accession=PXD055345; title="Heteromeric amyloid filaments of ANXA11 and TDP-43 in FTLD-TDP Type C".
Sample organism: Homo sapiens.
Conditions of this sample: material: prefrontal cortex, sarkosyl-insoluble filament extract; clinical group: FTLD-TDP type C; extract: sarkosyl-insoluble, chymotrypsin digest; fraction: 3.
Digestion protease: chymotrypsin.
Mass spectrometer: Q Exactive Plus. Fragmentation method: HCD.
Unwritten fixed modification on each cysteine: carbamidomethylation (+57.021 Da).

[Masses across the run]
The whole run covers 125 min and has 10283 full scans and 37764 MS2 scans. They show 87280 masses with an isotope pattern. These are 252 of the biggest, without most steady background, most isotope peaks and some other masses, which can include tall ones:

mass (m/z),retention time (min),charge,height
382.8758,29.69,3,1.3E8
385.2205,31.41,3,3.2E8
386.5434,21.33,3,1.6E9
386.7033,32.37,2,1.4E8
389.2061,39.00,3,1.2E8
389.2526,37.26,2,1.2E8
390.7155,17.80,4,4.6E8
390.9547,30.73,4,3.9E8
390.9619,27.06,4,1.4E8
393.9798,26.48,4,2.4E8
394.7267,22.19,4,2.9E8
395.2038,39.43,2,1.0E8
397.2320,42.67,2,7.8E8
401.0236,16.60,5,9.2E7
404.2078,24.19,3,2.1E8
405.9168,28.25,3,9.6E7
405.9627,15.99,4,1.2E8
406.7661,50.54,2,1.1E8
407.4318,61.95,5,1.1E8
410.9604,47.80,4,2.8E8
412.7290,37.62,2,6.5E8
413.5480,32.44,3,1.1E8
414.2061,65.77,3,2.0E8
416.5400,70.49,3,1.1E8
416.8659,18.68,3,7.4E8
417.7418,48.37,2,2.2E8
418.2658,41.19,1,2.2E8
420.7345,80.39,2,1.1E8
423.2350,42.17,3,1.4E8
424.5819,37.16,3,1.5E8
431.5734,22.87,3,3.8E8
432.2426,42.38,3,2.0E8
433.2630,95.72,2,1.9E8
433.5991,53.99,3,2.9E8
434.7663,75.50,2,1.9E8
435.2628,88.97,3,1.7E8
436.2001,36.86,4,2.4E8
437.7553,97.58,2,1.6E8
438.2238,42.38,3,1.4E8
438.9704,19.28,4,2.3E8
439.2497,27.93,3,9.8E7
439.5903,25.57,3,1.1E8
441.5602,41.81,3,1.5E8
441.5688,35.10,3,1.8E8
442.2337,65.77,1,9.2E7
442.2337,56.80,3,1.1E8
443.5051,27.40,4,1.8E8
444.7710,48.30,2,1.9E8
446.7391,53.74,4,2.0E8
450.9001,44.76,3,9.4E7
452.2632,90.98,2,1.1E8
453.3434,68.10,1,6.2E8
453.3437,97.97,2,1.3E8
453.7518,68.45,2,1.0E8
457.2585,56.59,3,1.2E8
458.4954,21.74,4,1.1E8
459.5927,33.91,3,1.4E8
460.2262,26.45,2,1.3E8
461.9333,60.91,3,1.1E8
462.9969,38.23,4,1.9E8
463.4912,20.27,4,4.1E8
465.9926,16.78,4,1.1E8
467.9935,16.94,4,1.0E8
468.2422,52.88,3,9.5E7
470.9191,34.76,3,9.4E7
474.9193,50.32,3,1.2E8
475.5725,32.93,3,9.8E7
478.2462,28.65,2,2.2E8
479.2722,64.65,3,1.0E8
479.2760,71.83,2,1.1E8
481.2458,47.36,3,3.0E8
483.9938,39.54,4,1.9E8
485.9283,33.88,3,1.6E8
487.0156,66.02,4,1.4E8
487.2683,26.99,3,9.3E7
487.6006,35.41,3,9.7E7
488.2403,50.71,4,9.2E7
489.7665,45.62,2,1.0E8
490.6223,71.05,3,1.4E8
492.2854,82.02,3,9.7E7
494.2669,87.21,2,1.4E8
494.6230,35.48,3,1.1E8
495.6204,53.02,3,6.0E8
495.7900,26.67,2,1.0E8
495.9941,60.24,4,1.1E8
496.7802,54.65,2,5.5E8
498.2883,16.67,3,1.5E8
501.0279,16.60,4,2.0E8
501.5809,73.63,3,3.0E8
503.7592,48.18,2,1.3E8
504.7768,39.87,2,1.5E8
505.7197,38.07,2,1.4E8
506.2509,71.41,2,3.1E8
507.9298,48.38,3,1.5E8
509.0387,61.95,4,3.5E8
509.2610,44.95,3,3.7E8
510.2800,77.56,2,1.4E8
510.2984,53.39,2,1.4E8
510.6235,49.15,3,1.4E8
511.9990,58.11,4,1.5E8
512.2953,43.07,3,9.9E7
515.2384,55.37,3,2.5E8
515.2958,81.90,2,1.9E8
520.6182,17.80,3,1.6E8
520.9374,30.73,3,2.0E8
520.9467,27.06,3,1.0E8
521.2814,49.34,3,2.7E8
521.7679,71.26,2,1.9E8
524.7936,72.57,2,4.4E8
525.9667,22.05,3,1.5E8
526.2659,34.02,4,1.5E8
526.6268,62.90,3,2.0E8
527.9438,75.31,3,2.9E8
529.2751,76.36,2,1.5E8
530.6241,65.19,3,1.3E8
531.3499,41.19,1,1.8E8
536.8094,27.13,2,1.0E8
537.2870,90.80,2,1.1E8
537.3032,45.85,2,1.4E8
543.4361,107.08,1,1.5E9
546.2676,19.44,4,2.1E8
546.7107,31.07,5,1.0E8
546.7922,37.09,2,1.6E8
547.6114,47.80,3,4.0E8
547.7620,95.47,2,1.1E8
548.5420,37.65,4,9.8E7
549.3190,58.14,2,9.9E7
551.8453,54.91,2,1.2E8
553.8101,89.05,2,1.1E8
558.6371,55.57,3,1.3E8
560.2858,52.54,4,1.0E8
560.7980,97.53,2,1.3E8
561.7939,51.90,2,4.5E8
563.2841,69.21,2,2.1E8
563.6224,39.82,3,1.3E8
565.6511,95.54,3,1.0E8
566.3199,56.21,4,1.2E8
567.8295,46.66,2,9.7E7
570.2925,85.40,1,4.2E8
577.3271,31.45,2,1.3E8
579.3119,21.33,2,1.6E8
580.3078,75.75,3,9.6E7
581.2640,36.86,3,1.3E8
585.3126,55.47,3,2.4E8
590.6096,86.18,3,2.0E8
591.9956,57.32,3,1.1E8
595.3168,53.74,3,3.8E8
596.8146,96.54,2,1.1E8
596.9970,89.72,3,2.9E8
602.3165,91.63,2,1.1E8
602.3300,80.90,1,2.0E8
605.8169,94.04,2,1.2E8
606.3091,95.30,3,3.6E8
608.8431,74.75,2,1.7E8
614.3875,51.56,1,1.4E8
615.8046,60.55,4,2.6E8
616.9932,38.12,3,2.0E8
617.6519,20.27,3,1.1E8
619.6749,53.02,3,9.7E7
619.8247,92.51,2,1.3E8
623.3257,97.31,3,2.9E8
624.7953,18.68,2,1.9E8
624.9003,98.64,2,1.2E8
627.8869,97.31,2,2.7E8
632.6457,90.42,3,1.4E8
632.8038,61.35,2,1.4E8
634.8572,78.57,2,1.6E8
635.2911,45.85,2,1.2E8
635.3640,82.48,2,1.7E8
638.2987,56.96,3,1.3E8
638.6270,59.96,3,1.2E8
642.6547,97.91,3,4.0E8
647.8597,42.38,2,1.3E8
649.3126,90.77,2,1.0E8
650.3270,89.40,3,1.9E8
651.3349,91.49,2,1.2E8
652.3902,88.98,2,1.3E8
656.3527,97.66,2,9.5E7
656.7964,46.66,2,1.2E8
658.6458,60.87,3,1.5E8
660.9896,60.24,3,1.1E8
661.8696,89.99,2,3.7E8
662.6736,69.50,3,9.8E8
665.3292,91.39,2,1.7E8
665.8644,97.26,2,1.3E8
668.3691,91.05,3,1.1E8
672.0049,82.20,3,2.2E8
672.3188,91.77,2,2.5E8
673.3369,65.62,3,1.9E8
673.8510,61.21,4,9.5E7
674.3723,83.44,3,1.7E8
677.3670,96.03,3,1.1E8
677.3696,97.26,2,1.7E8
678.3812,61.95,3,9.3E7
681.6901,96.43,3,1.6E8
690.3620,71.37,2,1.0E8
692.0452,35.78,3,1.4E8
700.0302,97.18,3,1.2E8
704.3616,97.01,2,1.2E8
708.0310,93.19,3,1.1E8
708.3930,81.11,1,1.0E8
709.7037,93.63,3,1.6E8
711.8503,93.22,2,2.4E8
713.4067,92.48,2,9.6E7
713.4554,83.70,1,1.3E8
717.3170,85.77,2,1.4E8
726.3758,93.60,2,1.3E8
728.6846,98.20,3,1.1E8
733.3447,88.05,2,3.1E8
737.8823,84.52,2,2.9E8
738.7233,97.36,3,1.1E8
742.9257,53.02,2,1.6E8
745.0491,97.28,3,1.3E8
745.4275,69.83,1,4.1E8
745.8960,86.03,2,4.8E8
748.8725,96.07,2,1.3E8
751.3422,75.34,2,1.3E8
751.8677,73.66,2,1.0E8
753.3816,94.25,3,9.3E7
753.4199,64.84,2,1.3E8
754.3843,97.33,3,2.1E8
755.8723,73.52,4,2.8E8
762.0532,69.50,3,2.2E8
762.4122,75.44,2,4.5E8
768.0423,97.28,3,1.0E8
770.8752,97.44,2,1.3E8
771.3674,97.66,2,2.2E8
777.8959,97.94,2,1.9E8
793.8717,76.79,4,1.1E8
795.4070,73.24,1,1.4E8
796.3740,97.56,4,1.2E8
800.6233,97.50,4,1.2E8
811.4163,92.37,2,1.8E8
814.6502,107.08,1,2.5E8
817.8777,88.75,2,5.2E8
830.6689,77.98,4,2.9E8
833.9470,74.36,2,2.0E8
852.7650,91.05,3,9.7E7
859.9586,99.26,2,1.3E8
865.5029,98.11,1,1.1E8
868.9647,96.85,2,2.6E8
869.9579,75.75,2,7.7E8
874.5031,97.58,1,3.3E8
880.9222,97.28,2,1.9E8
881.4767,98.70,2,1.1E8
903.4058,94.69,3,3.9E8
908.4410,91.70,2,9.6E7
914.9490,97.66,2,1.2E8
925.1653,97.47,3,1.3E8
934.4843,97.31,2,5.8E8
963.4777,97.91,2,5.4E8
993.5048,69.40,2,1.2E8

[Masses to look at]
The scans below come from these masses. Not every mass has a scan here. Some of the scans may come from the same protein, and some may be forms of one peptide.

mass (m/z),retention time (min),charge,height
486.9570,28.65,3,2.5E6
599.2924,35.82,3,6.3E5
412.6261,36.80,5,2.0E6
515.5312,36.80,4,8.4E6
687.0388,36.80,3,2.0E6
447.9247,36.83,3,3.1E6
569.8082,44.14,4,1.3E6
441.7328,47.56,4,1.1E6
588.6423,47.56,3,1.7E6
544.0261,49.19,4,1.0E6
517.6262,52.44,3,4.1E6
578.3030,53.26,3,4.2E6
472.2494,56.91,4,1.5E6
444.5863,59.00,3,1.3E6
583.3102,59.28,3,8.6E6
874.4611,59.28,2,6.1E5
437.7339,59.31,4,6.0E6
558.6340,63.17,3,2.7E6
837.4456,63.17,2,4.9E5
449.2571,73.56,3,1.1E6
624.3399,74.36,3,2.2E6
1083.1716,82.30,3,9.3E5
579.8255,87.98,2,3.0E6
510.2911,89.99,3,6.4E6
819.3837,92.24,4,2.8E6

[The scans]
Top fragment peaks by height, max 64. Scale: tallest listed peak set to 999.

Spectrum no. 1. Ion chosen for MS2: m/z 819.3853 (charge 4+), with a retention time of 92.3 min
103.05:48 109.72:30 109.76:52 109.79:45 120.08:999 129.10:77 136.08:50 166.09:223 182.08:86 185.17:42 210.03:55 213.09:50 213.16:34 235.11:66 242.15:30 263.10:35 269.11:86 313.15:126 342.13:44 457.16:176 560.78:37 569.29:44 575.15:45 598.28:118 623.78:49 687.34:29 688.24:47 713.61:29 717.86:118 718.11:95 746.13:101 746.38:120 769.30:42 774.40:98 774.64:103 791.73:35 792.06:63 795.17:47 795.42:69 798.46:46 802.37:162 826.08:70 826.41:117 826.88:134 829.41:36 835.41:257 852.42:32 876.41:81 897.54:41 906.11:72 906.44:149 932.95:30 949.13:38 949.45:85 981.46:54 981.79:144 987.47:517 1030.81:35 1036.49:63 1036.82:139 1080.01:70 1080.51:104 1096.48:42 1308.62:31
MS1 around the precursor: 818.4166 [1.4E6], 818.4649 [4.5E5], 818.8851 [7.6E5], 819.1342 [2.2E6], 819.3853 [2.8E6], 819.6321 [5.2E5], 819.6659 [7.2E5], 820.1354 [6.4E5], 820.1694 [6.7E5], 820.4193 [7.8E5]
Proposed sequence: QSSRIDDQRCPPPDVLPRGPTMPDEDFF picked at isotope +2 - probable, 90%
Source protein: G-protein-signaling modulator 1 (GPSM1, Q86YR5)
Identified fragments: 120.08 = F immonium; 166.09 = y1; 185.17 = int. VL-CO; 213.09 = int. PD; 213.16 = int. VL; 235.11 = int. DF-CO; 263.10 = int. DF; 313.15 = y2; 342.13 = int. PDE; 457.16 = int. PDED; 623.78 = b10++; 687.34 = b6; 769.30 = y6; 791.73 = b21+++; 792.06 = b21+++ 13C; 802.37 = b7; 826.88 = b14++; 835.41 = b22+++; 876.41 = b15++; 906.11 = b24+++; 906.44 = b24+++ 13C; 932.95 = b16++; 949.13 = b25+++; 981.46 = b17++; 987.47 = b26+++; 1036.49 = b27+++; 1036.82 = b27+++ 13C

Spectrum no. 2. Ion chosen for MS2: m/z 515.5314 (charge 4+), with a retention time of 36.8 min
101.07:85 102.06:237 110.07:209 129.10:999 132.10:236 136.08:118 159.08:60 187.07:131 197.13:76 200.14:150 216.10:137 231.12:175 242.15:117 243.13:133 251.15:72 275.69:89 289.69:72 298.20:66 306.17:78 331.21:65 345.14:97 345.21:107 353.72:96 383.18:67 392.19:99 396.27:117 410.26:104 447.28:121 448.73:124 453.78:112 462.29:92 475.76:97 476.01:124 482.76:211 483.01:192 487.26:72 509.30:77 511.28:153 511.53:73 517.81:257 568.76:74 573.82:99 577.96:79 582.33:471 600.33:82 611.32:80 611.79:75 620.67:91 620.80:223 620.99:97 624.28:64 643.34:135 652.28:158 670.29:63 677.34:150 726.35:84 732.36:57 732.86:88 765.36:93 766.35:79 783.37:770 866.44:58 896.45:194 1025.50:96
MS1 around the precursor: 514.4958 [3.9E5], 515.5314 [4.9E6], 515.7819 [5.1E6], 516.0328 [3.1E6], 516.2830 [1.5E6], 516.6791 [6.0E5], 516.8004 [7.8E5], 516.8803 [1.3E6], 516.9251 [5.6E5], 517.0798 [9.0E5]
Proposed sequence: AKKHLQISQEIGDRHGEL - confident, 99%
Source protein: G-protein-signaling modulator 1 (GPSM1, Q86YR5)
Identified fragments: 101.07 = Q immonium; 102.06 = E immonium; 110.07 = H immonium; 132.10 = y1; 159.08 = int. GE-CO; 187.07 = int. GE; 200.14 = b2; 216.10 = int. SQ; 242.15 = int. LQ; 243.13 = y2-H2O; 251.15 = int. HL; 289.69 = b5++; 306.17 = y5++; 345.14 = int. SQE; 345.21 = b6-NH3++; 353.72 = b6++; 383.18 = y7-H2O++; 392.19 = y7++; 410.26 = b7++; 447.28 = b4-H2O; 448.73 = y8++; 453.78 = b8++; 509.30 = b9-NH3++; 511.28 = p-NH3++++; 511.53 = p-NH3++++ 13C; 517.81 = b9++; 573.82 = b10-NH3++; 577.96 = y15+++; 582.33 = b10++; 600.33 = b16+++; 611.32 = y5; 611.79 = y11-H2O++; 620.80 = y11++; 643.34 = b17+++; 677.34 = y12++; 726.35 = y6; 732.36 = y13-H2O++; 732.86 = y13-NH3++; 765.36 = y7-H2O; 766.35 = y7-NH3; 783.37 = y7; 866.44 = y15++; 896.45 = y8; 1025.50 = y9

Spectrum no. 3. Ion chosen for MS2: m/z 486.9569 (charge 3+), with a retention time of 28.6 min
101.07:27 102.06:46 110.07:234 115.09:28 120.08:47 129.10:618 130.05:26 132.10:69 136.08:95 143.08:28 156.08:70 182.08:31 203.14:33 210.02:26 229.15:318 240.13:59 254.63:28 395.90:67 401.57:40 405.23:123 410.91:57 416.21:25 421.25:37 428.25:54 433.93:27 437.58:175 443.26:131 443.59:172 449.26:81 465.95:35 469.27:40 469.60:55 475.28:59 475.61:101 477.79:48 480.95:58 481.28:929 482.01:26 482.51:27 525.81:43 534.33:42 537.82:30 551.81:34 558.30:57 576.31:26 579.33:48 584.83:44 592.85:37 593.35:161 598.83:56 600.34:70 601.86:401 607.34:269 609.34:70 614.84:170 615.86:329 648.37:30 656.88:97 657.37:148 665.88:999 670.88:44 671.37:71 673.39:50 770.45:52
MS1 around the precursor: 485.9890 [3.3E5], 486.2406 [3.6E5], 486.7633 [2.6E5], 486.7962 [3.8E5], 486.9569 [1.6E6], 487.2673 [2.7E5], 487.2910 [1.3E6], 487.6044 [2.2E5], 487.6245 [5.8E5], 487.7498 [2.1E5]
Proposed sequence: KQQRKERLYPL - confident, 99%
Source protein: Large ribosomal subunit protein uL29 (RPL35, P42766)
Identified fragments: 101.07 = Q immonium; 102.06 = E immonium; 120.08 = b2-H2O++; 132.10 = y1; 136.08 = Y immonium; 229.15 = y2; 240.13 = b2-NH3; 401.57 = y9+++; 469.27 = b7-NH3++; 477.79 = b7++; 480.95 = p-H2O+++; 481.28 = p-NH3+++; 525.81 = b8-NH3++; 534.33 = b8++; 537.82 = y8++; 592.85 = y9-H2O++; 593.35 = y9-NH3++; 601.86 = y9++; 607.34 = b9-NH3++; 615.86 = b9++; 656.88 = y10-H2O++; 657.37 = y10-NH3++; 665.88 = y10++

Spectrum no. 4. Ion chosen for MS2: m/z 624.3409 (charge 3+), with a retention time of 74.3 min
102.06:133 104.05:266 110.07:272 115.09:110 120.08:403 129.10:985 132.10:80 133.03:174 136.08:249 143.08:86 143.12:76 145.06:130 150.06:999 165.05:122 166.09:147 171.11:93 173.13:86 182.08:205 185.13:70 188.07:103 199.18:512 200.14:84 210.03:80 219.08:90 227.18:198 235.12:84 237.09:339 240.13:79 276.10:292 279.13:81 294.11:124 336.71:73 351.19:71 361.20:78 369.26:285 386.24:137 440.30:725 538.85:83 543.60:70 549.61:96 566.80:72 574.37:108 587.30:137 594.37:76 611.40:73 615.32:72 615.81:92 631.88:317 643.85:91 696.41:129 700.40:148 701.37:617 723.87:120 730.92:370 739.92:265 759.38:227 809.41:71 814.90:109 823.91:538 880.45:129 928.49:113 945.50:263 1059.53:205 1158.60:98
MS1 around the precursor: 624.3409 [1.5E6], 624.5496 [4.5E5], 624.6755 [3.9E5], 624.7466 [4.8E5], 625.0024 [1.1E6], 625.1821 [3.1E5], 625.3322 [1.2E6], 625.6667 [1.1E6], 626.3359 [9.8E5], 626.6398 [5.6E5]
Proposed sequence: RIVAPGKGILAADESVGSM - confident, 99%
Source protein: Fructose-bisphosphate aldolase C (ALDOC, P09972)
Identified fragments: 102.06 = E immonium; 104.05 = M immonium; 150.06 = y1; 219.08 = y2-H2O; 237.09 = y2; 276.10 = y3-H2O; 294.11 = y3; 369.26 = b3; 440.30 = b4; 538.85 = b11++; 574.37 = b12++; 594.37 = b6; 631.88 = b13++; 696.41 = b14++; 730.92 = b15-H2O++; 739.92 = b15++

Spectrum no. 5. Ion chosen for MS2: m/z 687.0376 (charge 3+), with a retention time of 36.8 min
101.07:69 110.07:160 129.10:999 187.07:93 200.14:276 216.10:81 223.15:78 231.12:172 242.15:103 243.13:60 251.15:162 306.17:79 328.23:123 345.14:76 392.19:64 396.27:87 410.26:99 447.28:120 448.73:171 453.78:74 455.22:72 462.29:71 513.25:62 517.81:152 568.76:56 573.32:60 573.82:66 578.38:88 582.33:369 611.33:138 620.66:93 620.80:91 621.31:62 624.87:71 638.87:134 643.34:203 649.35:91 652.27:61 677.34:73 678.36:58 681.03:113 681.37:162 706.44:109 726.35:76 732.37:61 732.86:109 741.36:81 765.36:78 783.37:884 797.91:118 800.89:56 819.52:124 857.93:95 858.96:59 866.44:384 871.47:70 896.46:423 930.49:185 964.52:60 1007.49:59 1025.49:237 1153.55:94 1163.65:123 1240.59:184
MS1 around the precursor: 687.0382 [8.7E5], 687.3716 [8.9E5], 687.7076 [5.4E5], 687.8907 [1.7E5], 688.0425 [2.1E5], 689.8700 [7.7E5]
Same neutral mass as scan 2, in a different charge state and at about the same time. The peaks in common include scan 2's y7, y7++, y8, y8++, y9, y11++, y12++ and y15++.
Proposed sequence: AKKHLQISQEIGDRHGEL - confident, 99%
Source protein: G-protein-signaling modulator 1 (GPSM1, Q86YR5)
Identified fragments: 101.07 = Q immonium; 110.07 = H immonium; 187.07 = int. GE; 200.14 = b2; 216.10 = int. SQ; 223.15 = int. HL-CO; 242.15 = int. LQ; 243.13 = y2-H2O; 251.15 = int. HL; 306.17 = y5++; 328.23 = b3; 345.14 = int. SQE; 392.19 = y7++; 410.26 = b7++; 447.28 = b4-H2O; 448.73 = y8++; 453.78 = b8++; 455.22 = y4; 513.25 = y9++; 517.81 = b9++; 573.32 = b10-H2O++; 573.82 = b10-NH3++; 578.38 = b5; 582.33 = b10++; 611.33 = y5; 620.66 = y16+++; 620.80 = y11++; 638.87 = b11++; 677.34 = y12++; 681.03 = p-H2O+++; 681.37 = p-NH3+++; 706.44 = b6; 726.35 = y6; 732.37 = y13-H2O++; 732.86 = y13-NH3++; 741.36 = y13++; 765.36 = y7-H2O; 783.37 = y7; 797.91 = y14++; 819.52 = b7; 857.93 = y15-NH3++; 866.44 = y15++; 871.47 = b15++; 896.46 = y8; 930.49 = y16++; 1007.49 = y9-H2O; 1025.49 = y9; 1153.55 = y10; 1163.65 = b10; 1240.59 = y11

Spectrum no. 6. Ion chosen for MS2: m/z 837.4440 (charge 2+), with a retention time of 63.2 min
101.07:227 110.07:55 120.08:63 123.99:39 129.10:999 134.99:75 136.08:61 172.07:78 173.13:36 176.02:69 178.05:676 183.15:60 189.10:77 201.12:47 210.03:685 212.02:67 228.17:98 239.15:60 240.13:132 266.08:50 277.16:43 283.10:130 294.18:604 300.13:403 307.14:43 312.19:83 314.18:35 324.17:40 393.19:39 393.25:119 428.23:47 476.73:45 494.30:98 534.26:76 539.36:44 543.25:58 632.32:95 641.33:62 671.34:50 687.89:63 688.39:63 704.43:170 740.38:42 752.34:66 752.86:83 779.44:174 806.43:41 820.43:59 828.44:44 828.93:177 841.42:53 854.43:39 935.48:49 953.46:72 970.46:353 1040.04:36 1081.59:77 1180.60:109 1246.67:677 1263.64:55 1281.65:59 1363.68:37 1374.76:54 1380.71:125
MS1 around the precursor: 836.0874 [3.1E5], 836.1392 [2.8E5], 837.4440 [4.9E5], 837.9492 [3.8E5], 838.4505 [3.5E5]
Proposed sequence: NGQKPSGATEPITVKF - confident, 99%
Source protein: ELAV-like protein 4 (ELAVL4, P26378)
Identified fragments: 101.07 = Q immonium; 120.08 = F immonium; 172.07 = b2; 173.13 = int. TV-CO; 201.12 = int. TV; 228.17 = int. VK; 277.16 = y2-NH3; 283.10 = b3-NH3; 294.18 = y2; 300.13 = b3; 312.19 = int. PIT; 314.18 = int. GQK; 393.25 = y3; 428.23 = b4; 476.73 = b10-H2O++; 494.30 = y4; 534.26 = b11++; 632.32 = b13-H2O++; 641.33 = b13++; 687.89 = y13++; 688.39 = y13++ 13C; 704.43 = y6; 740.38 = b8; 828.44 = p-H2O++; 828.93 = p-NH3++; 841.42 = b9; 970.46 = b10; 1180.60 = b12; 1246.67 = y12; 1263.64 = b13-H2O; 1281.65 = b13; 1363.68 = b14-NH3; 1374.76 = y13; 1380.71 = b14

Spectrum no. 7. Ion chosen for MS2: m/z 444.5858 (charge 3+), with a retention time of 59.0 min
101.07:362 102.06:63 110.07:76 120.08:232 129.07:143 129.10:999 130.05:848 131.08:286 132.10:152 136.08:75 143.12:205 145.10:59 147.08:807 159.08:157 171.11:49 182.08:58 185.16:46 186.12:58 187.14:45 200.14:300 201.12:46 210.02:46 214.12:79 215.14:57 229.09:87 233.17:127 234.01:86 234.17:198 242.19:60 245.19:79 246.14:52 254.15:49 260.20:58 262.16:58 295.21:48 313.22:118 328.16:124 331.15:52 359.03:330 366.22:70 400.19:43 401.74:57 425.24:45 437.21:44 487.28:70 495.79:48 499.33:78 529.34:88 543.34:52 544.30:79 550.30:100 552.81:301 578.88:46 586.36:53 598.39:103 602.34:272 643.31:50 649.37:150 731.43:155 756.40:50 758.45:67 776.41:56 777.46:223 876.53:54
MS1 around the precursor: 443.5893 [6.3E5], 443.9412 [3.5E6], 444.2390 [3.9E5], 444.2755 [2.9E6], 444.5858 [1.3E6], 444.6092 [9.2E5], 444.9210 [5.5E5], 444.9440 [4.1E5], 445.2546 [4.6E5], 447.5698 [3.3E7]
Proposed sequence: GAVNNVKVIRDF - confident, 99%
Source protein: ELAV-like protein 4 (ELAVL4, P26378)
Identified fragments: 101.07 = a2; 120.08 = F immonium; 129.07 = b2; 200.14 = a3; 328.16 = int. VNN; 437.21 = y3; 495.79 = y8++; 544.30 = y9-NH3++; 550.30 = y4; 552.81 = y9++; 602.34 = y10++; 649.37 = y5; 777.46 = y6; 876.53 = y7

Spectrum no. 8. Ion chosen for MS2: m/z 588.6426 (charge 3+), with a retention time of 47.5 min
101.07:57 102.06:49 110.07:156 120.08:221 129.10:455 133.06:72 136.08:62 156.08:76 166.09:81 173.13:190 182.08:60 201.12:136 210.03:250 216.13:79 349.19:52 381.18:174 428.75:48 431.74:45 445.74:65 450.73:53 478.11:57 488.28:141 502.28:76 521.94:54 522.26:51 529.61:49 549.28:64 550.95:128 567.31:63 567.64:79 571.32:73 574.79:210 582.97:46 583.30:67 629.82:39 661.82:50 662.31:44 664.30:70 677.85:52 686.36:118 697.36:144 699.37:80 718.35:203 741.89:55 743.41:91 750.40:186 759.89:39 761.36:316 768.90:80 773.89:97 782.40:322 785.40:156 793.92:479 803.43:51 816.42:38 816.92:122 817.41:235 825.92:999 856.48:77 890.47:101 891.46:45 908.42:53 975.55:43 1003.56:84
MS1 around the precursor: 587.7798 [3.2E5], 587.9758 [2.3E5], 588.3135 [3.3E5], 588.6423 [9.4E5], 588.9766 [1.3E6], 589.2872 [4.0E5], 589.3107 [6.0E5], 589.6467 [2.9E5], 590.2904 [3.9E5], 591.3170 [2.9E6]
Proposed sequence: ISKIREEFPDRIM(ox)N - confident, 99%
Source protein: Tubulin beta-4A chain (TUBB4A, P04350) (or a close relative)
Identified fragments: 102.06 = E immonium; 120.08 = F immonium; 133.06 = y1; 173.13 = a2; 201.12 = b2; 216.13 = int. SK; 349.19 = y6-CH4SO++; 381.18 = y6++; 428.75 = b7++; 502.28 = b8++; 521.94 = y12+++; 549.28 = y4; 550.95 = y13+++; 567.31 = p-CH4SO+++; 567.64 = p-CH4SO+++ 13C; 582.97 = p-NH3+++; 583.30 = p-NH3+++ 13C; 661.82 = y10++; 664.30 = y5; 677.85 = b11-NH3++; 686.36 = b11++; 697.36 = y6-CH4SO; 718.35 = y11++; 750.40 = y12-CH4SO++; 761.36 = y6; 773.89 = y12-NH3++; 782.40 = y12++; 793.92 = y13-CH4SO++; 816.42 = b13++; 816.92 = y13-H2O++; 817.41 = y13-NH3++; 825.92 = y13++; 856.48 = b7; 908.42 = y7; 1003.56 = b8

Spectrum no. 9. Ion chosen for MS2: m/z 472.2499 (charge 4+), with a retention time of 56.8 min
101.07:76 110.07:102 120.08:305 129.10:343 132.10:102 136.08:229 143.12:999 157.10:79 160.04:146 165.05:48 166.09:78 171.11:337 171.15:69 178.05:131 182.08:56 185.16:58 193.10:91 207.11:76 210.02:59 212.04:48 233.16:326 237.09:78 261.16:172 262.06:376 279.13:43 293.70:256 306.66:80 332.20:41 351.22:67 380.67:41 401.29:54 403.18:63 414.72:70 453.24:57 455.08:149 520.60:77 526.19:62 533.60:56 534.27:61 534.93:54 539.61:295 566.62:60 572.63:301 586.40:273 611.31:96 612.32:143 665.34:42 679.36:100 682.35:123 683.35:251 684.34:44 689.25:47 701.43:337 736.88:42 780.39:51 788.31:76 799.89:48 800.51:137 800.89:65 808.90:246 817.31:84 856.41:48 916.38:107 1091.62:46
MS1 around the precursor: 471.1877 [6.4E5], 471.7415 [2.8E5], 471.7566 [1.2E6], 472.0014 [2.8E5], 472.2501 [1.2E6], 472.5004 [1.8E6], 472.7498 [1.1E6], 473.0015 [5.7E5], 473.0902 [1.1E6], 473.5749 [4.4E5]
Proposed sequence: AVVGSDHEYQVN(deam)GKRIL - confident, 99%
Source protein: Septin-9 (SEPTIN9, Q9UHD8)
Identified fragments: 101.07 = Q immonium; 110.07 = H immonium; 129.10 = int. VG-CO; 132.10 = y1; 136.08 = Y immonium; 143.12 = a2; 157.10 = int. VG; 171.11 = b2; 293.70 = y5++; 351.22 = y6++; 401.29 = y3; 453.24 = y11+++; 520.60 = y13+++; 539.61 = y14+++; 572.63 = y15+++; 586.40 = y5; 679.36 = y11++; 701.43 = y6; 736.88 = y12++; 780.39 = y13++; 799.89 = y14-H2O++; 808.90 = y14++; 1091.62 = y9

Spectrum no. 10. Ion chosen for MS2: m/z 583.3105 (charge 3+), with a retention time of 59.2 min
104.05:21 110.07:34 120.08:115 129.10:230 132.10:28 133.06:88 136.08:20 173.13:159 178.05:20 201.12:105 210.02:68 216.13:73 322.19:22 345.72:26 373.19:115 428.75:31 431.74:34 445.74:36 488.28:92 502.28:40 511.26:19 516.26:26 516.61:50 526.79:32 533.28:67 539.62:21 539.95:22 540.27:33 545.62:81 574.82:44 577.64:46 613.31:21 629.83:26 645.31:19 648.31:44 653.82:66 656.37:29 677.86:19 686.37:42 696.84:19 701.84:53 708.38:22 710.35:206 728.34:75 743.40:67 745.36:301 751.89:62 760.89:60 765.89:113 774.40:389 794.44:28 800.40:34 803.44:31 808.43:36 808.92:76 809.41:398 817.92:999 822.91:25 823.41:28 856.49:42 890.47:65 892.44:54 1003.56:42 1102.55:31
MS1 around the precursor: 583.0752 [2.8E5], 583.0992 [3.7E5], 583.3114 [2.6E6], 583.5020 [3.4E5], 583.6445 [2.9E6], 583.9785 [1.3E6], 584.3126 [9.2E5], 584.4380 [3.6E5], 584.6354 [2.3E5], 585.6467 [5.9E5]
Relative to scan 8, the neutral mass is about 16.00 Da lighter. Shared peaks include that scan's b2, b7, b7++, b8, b8++, b11++ and y1. Shifted by that mass, divided by the ion's charge: that scan's b13++ to 808.43, y4 to 533.28, y5 to 648.31, y6 to 745.36, y6++ to 373.19.
Proposed sequence: ISKIREEFPDRIMN - confident, 99%
Source protein: Tubulin beta-4A chain (TUBB4A, P04350) (or a close relative)
Identified fragments: 104.05 = M immonium; 120.08 = F immonium; 133.06 = y1; 173.13 = a2; 201.12 = b2; 216.13 = int. SK; 373.19 = y6++; 428.75 = b7++; 502.28 = b8++; 516.26 = y4-NH3; 516.61 = y12+++; 533.28 = y4; 545.62 = y13+++; 577.64 = p-NH3+++; 613.31 = int. PDRIM; 645.31 = y10-NH3++; 648.31 = y5; 653.82 = y10++; 677.86 = b11-NH3++; 686.37 = b11++; 701.84 = y11-NH3++; 710.35 = y11++; 728.34 = y6-NH3; 745.36 = y6; 765.89 = y12-NH3++; 774.40 = y12++; 808.43 = b13++; 808.92 = y13-H2O++; 809.41 = y13-NH3++; 817.92 = y13++; 856.49 = b7; 892.44 = y7; 1003.56 = b8

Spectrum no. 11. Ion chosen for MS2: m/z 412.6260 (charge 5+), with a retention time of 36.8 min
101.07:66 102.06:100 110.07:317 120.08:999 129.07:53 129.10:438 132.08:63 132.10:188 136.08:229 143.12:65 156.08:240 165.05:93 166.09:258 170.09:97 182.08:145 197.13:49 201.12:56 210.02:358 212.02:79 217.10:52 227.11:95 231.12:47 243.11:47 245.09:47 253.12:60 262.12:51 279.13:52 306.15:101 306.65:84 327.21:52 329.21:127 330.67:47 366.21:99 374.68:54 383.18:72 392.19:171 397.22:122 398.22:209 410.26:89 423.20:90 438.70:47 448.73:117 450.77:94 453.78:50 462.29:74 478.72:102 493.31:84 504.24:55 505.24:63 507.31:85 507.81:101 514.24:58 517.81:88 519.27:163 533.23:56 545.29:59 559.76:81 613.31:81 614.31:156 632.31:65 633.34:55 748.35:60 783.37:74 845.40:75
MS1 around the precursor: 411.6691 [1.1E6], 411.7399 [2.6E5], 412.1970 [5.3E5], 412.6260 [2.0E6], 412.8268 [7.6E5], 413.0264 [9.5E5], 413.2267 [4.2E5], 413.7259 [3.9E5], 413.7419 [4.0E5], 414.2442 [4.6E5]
Same neutral mass as scan 5, at another charge and at about the same time. The peaks in common include scan 5's b7++, b8++, b9++, y7, y7++ and y8++.
Proposed sequence: AKKHLQISQEIGDRHGEL - probable, 90%
Source protein: G-protein-signaling modulator 1 (GPSM1, Q86YR5)
Identified fragments: 101.07 = Q immonium; 102.06 = E immonium; 110.07 = H immonium; 132.10 = y1; 383.18 = y7-H2O++; 392.19 = y7++; 410.26 = b7++; 448.73 = y8++; 453.78 = b8++; 504.24 = y9-H2O++; 517.81 = b9++; 783.37 = y7

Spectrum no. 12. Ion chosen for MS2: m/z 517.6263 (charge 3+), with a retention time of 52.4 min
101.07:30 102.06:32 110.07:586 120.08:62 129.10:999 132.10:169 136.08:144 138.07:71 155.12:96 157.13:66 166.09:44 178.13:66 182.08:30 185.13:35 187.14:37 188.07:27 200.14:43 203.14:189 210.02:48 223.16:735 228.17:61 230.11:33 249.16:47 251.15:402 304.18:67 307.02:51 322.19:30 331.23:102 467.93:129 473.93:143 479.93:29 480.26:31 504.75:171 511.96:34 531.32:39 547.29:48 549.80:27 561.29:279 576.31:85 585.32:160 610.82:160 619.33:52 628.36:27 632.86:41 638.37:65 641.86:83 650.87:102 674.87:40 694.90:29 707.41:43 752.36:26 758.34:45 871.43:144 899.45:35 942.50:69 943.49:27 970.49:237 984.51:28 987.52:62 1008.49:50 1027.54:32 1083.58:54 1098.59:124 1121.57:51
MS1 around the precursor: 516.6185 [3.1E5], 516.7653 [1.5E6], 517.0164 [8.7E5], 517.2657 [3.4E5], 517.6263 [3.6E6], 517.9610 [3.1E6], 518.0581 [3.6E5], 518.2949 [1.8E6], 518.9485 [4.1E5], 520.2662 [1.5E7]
Proposed sequence: HIAASAGRDEIVKAL - confident, 99%
Source protein: 26S proteasome non-ATPase regulatory subunit 10 (PSMD10, O75832)
Identified fragments: 102.06 = E immonium; 110.07 = H immonium; 132.10 = y1; 185.13 = y2-H2O; 200.14 = int. KA; 203.14 = y2; 223.16 = a2; 228.17 = int. VK; 230.11 = int. AAS; 251.15 = b2; 304.18 = b3-H2O; 322.19 = b3; 331.23 = y3; 480.26 = b5; 504.75 = b10++; 561.29 = b11++; 610.82 = b12++; 641.86 = y13-H2O++; 650.87 = y13++; 674.87 = b13++; 707.41 = y14++; 1008.49 = b10; 1121.57 = b11

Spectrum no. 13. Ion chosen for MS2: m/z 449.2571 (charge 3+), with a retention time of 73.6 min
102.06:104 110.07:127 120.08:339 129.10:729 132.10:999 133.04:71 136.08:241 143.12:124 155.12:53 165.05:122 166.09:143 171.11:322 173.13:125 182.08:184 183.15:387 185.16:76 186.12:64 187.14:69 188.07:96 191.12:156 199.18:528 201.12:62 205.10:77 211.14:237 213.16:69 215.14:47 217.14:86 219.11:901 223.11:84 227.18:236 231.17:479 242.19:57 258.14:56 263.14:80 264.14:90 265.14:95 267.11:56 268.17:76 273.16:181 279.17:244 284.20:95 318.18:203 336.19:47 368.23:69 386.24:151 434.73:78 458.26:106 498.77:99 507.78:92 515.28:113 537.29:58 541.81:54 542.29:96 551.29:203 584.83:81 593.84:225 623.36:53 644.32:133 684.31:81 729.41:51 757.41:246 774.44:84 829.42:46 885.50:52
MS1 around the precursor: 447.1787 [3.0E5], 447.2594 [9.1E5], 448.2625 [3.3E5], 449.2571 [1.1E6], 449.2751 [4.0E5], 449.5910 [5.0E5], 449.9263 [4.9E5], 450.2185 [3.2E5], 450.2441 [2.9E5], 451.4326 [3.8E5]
Proposed sequence: SGKLEELKESIL - confident, 99%
Source protein: 26S proteasome non-ATPase regulatory subunit 10 (PSMD10, O75832)
Identified fragments: 102.06 = E immonium; 132.10 = y1; 227.18 = y2-H2O; 258.14 = b5++; 273.16 = b3; 368.23 = b4-H2O; 386.24 = b4; 458.26 = int. LKES; 498.77 = b9-H2O++; 507.78 = b9++; 515.28 = b5; 542.29 = b10-H2O++; 551.29 = b10++; 644.32 = b6; 729.41 = a7; 757.41 = b7; 885.50 = b8

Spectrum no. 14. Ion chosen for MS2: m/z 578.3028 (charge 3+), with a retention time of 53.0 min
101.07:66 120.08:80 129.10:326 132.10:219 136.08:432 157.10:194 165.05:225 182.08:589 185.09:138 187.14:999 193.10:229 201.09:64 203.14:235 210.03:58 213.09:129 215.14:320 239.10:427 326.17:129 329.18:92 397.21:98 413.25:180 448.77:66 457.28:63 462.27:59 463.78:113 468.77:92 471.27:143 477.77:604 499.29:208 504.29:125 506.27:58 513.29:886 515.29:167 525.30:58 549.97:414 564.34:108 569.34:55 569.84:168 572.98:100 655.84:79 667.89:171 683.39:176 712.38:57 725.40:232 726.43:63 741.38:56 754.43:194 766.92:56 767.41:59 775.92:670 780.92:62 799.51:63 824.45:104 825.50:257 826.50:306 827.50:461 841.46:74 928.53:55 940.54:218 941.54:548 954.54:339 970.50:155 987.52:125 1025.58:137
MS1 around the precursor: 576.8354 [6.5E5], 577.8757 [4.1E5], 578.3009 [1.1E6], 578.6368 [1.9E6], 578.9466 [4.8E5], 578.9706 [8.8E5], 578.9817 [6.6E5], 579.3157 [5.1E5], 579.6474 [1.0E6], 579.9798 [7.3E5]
Proposed sequence: GRLTSPAASEKPDLAGY - confident, 99%
Source protein: G-protein-signaling modulator 1 (GPSM1, Q86YR5)
Identified fragments: 136.08 = Y immonium; 182.08 = y1; 239.10 = y2; 515.29 = b5; 655.84 = b13++; 683.39 = b7; 712.38 = b14++; 726.43 = a8; 754.43 = b8; 767.41 = b16-H2O++; 970.50 = b10

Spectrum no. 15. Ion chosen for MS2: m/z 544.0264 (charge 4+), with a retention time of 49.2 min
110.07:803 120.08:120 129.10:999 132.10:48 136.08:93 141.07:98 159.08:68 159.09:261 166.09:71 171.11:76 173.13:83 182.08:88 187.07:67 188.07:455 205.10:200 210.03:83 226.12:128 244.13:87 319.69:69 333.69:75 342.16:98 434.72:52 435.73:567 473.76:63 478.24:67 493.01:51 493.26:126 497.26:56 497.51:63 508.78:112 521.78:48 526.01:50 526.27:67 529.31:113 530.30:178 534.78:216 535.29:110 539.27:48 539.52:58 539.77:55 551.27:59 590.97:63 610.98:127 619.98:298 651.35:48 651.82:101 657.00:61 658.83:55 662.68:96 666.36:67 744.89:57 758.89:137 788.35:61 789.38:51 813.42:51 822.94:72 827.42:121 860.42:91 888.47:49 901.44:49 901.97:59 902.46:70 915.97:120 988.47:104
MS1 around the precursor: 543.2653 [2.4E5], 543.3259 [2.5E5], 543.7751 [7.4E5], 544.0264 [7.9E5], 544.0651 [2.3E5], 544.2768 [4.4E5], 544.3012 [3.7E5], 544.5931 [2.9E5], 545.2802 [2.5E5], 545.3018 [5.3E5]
Proposed sequence: ADKSLATRTDQDSRTALHW picked at isotope +1 - probable, 90%
Source protein: 26S proteasome non-ATPase regulatory subunit 10 (PSMD10, O75832)
Identified fragments: 110.07 = H immonium; 159.08 = a2; 159.09 = W immonium; 187.07 = b2; 205.10 = y1; 342.16 = y2; 435.73 = y7++; 497.26 = y17++++; 497.51 = y17++++ 13C; 526.01 = y18++++; 526.27 = y18++++ 13C; 539.27 = p-H2O++++; 539.52 = p-NH3++++; 539.77 = p-NH3++++ 13C; 590.97 = y15+++; 610.98 = b17+++; 619.98 = y16+++; 651.82 = b12++; 662.68 = y17+++; 915.97 = b17++

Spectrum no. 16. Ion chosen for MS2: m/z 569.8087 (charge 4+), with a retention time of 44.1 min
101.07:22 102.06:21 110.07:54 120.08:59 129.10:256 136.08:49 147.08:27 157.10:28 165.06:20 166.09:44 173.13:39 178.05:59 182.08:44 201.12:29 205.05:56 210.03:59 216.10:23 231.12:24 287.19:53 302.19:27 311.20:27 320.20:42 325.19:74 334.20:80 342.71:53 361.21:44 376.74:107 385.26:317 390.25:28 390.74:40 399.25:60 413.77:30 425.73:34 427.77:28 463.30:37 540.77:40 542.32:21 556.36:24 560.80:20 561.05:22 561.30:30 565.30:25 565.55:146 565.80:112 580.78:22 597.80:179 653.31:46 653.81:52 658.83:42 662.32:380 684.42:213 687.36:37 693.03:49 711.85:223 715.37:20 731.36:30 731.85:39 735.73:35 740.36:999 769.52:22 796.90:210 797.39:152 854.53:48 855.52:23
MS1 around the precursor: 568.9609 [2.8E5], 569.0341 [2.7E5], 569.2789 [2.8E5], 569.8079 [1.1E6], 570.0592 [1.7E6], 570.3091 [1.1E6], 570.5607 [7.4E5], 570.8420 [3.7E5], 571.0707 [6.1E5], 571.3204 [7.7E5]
Proposed sequence: AKRLSQIGVENTEENRRLY - confident, 99%
Source protein: Fructose-bisphosphate aldolase C (ALDOC, P09972)
Identified fragments: 101.07 = Q immonium; 129.10 = int. GV-CO; 136.08 = Y immonium; 157.10 = int. GV; 173.13 = int. LS-CO; 182.08 = y1; 201.12 = int. LS; 216.10 = int. SQ; 334.20 = b6-NH3++; 342.71 = b6++; 361.21 = y5++; 390.25 = b7-H2O++; 390.74 = b7-NH3++; 399.25 = b7++; 425.73 = y6++; 427.77 = b8++; 540.77 = y8++; 556.36 = b5; 565.30 = p-H2O++++; 565.55 = p-NH3++++; 565.80 = p-NH3++++ 13C; 597.80 = y9++; 653.31 = y10-H2O++; 653.81 = y10-NH3++; 662.32 = y10++; 684.42 = b6; 693.03 = y17+++; 711.85 = y11++; 731.36 = y12-H2O++; 731.85 = y12-NH3++; 735.73 = y18+++; 740.36 = y12++; 796.90 = y13++; 854.53 = b8

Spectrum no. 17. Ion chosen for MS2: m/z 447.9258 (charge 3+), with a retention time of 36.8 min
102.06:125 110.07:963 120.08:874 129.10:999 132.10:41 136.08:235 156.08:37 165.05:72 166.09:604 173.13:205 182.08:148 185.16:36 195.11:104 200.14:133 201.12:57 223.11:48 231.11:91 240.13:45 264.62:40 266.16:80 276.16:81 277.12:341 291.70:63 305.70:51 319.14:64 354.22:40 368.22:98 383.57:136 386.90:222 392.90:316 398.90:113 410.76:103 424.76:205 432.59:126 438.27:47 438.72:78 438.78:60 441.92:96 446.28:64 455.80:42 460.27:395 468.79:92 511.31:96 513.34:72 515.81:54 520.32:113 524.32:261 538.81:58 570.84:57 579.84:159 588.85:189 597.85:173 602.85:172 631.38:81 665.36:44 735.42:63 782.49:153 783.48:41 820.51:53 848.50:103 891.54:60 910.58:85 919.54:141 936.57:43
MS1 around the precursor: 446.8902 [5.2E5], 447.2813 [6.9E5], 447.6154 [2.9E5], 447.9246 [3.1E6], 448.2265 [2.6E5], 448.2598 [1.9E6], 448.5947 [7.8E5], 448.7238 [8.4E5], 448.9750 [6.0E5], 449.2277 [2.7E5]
Proposed sequence: HKERLAIAKEF - confident, 99%
Source protein: G-protein-signaling modulator 1 (GPSM1, Q86YR5)
Identified fragments: 102.06 = E immonium; 110.07 = H immonium; 120.08 = F immonium; 166.09 = y1; 200.14 = int. AK; 266.16 = b2; 276.16 = b4++; 277.12 = y2-H2O; 368.22 = b6++; 424.76 = b7++; 441.92 = p-H2O+++; 460.27 = b8++; 515.81 = b9-NH3++; 524.32 = b9++; 538.81 = y9++; 579.84 = b10-H2O++; 588.85 = b10++; 602.85 = y10++; 735.42 = b6; 848.50 = b7; 919.54 = b8

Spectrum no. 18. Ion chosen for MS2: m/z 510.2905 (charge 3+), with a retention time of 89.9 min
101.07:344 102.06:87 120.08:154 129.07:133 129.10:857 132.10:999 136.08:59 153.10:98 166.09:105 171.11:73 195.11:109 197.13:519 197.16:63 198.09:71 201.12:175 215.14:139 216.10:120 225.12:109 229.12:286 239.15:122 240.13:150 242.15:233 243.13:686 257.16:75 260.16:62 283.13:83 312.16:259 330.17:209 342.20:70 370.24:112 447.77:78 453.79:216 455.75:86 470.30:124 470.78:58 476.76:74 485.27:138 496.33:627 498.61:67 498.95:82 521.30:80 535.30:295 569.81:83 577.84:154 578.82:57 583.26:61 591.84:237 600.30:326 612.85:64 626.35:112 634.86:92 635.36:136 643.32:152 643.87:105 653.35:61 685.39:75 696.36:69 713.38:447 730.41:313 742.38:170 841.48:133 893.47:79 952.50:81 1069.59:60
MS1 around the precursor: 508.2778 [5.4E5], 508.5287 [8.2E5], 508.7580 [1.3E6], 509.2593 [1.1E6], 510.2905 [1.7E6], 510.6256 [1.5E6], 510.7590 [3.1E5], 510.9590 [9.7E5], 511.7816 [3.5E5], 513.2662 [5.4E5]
Proposed sequence: KQLDDLKVELSQL - confident, 99%
Source protein: Large ribosomal subunit protein uL29 (RPL35, P42766)
Identified fragments: 101.07 = Q immonium; 102.06 = E immonium; 120.08 = b2-H2O++; 132.10 = y1; 239.15 = b2-H2O; 240.13 = b2-NH3; 242.15 = y2-H2O; 243.13 = y2-NH3; 257.16 = b2; 260.16 = y2; 330.17 = y3-NH3; 342.20 = int. VEL; 370.24 = b3; 470.30 = int. LKVE; 470.78 = b8++; 485.27 = b4; 535.30 = b9++; 591.84 = b10++; 600.30 = b5; 626.35 = b11-H2O++; 635.36 = b11++; 685.39 = a6; 696.36 = b6-NH3; 713.38 = b6; 841.48 = b7; 1069.59 = b9

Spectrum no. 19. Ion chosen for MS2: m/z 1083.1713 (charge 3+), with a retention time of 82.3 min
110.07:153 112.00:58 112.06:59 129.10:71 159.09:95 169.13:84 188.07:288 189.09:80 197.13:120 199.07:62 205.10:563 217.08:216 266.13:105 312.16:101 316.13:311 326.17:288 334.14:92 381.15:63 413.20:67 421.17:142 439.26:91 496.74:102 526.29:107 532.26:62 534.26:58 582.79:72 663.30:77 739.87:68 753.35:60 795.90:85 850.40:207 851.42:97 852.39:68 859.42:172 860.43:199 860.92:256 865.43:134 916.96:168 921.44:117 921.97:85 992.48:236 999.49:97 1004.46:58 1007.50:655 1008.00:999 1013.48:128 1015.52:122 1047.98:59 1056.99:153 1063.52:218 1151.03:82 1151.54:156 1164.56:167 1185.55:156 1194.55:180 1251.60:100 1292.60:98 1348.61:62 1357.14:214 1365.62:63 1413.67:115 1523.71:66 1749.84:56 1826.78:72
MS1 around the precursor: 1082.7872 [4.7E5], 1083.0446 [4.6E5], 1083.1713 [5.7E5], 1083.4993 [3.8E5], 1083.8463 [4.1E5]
Proposed sequence: SVRGTSFDAAATSGGSASSEKASSTSPVEISEW picked at isotope +1 - confident, 99%
Source protein: Electron transfer flavoprotein subunit alpha, mitochondrial (ETFA, P13804)
Identified fragments: 159.09 = W immonium; 169.13 = int. PV-CO; 189.09 = int. TS; 197.13 = int. PV; 199.07 = int. SE-H2O; 205.10 = y1; 217.08 = int. SE; 316.13 = y2-H2O; 326.17 = int. PVE; 334.14 = y2; 413.20 = int. SPVE; 421.17 = y3; 439.26 = int. PVEI; 496.74 = b10++; 526.29 = int. PVEIS; 532.26 = b11++; 534.26 = y4; 582.79 = b12++; 663.30 = y5; 753.35 = b17-H2O++; 850.40 = b8; 859.42 = y7; 860.43 = y7 13C; 921.44 = b9; 992.48 = b10; 1004.46 = b22-H2O++; 1013.48 = b22++; 1047.98 = b23-H2O++; 1056.99 = b23++; 1063.52 = b11; 1151.03 = b25++; 1151.54 = b25++ 13C; 1164.56 = b12; 1185.55 = b26-H2O++; 1194.55 = b26++; 1251.60 = b13; 1292.60 = y12; 1348.61 = b15-NH3; 1357.14 = b29++; 1365.62 = b15; 1413.67 = b30++; 1523.71 = b17

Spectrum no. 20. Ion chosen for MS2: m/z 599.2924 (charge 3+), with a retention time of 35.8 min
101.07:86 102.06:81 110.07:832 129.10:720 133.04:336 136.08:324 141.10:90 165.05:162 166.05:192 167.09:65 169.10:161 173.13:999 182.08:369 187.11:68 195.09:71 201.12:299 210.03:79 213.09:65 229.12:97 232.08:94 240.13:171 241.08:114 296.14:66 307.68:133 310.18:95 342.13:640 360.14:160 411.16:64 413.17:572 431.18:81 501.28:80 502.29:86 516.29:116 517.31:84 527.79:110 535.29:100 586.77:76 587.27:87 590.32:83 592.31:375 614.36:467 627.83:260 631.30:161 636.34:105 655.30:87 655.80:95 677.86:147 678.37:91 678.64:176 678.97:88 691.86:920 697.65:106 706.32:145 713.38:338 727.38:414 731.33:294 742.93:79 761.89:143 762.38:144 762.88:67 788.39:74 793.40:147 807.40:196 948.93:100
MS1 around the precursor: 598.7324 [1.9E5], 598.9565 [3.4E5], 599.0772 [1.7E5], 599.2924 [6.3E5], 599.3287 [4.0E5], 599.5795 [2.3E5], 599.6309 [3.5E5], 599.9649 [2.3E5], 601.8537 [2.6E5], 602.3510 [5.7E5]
Proposed sequence: SRQLRDQAVEAQACY picked at isotope +1 - confident, 99%
Source protein: G-protein-signaling modulator 1 (GPSM1, Q86YR5)
Identified fragments: 101.07 = Q immonium; 102.06 = E immonium; 133.04 = C(cam) immonium; 136.08 = Y immonium; 182.08 = y1; 527.79 = b9++; 592.31 = b10++; 627.83 = b11++; 655.80 = y11++; 691.86 = b12++; 727.38 = b13++; 807.40 = b14++

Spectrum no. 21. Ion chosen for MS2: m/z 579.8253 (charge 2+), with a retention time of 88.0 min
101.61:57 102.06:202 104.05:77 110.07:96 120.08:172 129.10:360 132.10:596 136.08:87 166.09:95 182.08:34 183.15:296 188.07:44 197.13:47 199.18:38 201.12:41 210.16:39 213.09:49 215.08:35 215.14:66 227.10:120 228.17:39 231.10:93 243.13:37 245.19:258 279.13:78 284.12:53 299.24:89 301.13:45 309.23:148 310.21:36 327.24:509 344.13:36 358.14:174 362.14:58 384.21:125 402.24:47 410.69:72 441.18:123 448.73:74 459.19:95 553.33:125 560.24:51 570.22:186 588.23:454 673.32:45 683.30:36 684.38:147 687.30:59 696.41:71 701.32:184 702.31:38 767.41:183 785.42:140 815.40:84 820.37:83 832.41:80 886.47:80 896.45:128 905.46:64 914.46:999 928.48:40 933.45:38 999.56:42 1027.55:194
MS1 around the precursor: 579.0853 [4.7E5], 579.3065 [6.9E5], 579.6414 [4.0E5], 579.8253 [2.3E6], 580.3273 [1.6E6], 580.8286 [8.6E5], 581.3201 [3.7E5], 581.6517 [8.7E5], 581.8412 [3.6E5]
Proposed sequence: KVVPEMTEIL - confident, 99%
Source protein: Electron transfer flavoprotein subunit alpha, mitochondrial (ETFA, P13804)
Identified fragments: 102.06 = E immonium; 104.05 = M immonium; 132.10 = y1; 197.13 = int. VP; 210.16 = b2-H2O; 213.09 = int. TE-H2O; 215.14 = int. EI-CO; 227.10 = int. PE; 228.17 = b2; 231.10 = int. TE; 243.13 = int. EI; 245.19 = y2; 299.24 = a3; 309.23 = b3-H2O; 310.21 = b3-NH3; 327.24 = b3; 344.13 = int. EMT-H2O; 358.14 = int. PEM; 362.14 = int. EMT; 384.21 = b7-H2O++; 448.73 = b8-H2O++; 459.19 = int. PEMT; 553.33 = b5; 588.23 = int. PEMTE; 684.38 = b6; 701.32 = int. PEMTEI; 767.41 = b7-H2O; 785.42 = b7; 832.41 = y7; 886.47 = a8; 896.45 = b8-H2O; 914.46 = b8; 999.56 = a9; 1027.55 = b9

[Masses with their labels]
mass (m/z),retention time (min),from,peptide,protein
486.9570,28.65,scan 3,KQQRKERLYPL,RPL35
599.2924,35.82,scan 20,SRQLRDQAVEAQACY picked at isotope +1,GPSM1
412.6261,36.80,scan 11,AKKHLQISQEIGDRHGEL,GPSM1
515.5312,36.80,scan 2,AKKHLQISQEIGDRHGEL,GPSM1
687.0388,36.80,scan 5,AKKHLQISQEIGDRHGEL,GPSM1
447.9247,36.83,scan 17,HKERLAIAKEF,GPSM1
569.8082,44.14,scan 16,AKRLSQIGVENTEENRRLY,ALDOC
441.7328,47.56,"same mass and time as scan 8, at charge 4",ISKIREEFPDRIM(ox)N,TUBB4A (or a close relative)
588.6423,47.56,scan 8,ISKIREEFPDRIM(ox)N,TUBB4A (or a close relative)
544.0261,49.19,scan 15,ADKSLATRTDQDSRTALHW picked at isotope +1,PSMD10
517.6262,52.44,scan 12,HIAASAGRDEIVKAL,PSMD10
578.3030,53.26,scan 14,GRLTSPAASEKPDLAGY,GPSM1
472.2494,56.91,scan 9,AVVGSDHEYQVN(deam)GKRIL,SEPTIN9
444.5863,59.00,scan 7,GAVNNVKVIRDF,ELAVL4
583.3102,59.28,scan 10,ISKIREEFPDRIMN,TUBB4A (or a close relative)
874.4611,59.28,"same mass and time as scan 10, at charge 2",ISKIREEFPDRIMN,TUBB4A (or a close relative)
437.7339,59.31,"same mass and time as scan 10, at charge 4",ISKIREEFPDRIMN,TUBB4A (or a close relative)
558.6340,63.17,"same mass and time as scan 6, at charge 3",NGQKPSGATEPITVKF,ELAVL4
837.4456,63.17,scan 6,NGQKPSGATEPITVKF,ELAVL4
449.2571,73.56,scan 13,SGKLEELKESIL,PSMD10
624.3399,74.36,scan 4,RIVAPGKGILAADESVGSM,ALDOC
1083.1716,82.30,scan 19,SVRGTSFDAAATSGGSASSEKASSTSPVEISEW picked at isotope +1,ETFA
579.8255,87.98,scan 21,KVVPEMTEIL,ETFA
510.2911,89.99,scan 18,KQLDDLKVELSQL,RPL35
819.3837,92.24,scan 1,QSSRIDDQRCPPPDVLPRGPTMPDEDFF picked at isotope +2,GPSM1

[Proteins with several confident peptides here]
- Scans 1, 2, 5, 11, 14, 17 and 20: 5 peptides of G-protein-signaling modulator 1 (GPSM1, Q86YR5). These scans cover residues 232-242, 279-293, 352-369, 383-399 and 607-634 of its 675 residues.
- Scans 3 and 18: 2 peptides of Large ribosomal subunit protein uL29 (RPL35, P42766). These scans cover residues 19-31 and 106-116 of its 123 residues.
- Scans 4 and 16: 2 peptides of Fructose-bisphosphate aldolase C (ALDOC, P09972). These scans cover residues 22-59 of its 364 residues.
- Scans 6 and 7: 2 peptides of ELAV-like protein 4 (ELAVL4, P26378). These scans cover residues 199-214 and 326-337 of its 385 residues.
- Scans 12, 13 and 15: 3 peptides of 26S proteasome non-ATPase regulatory subunit 10 (PSMD10, O75832). These scans cover residues 16-46 and 78-92 of its 226 residues.
- Scans 19 and 21: 2 peptides of Electron transfer flavoprotein subunit alpha, mitochondrial (ETFA, P13804). These scans cover residues 167-199 and 321-330 of its 333 residues.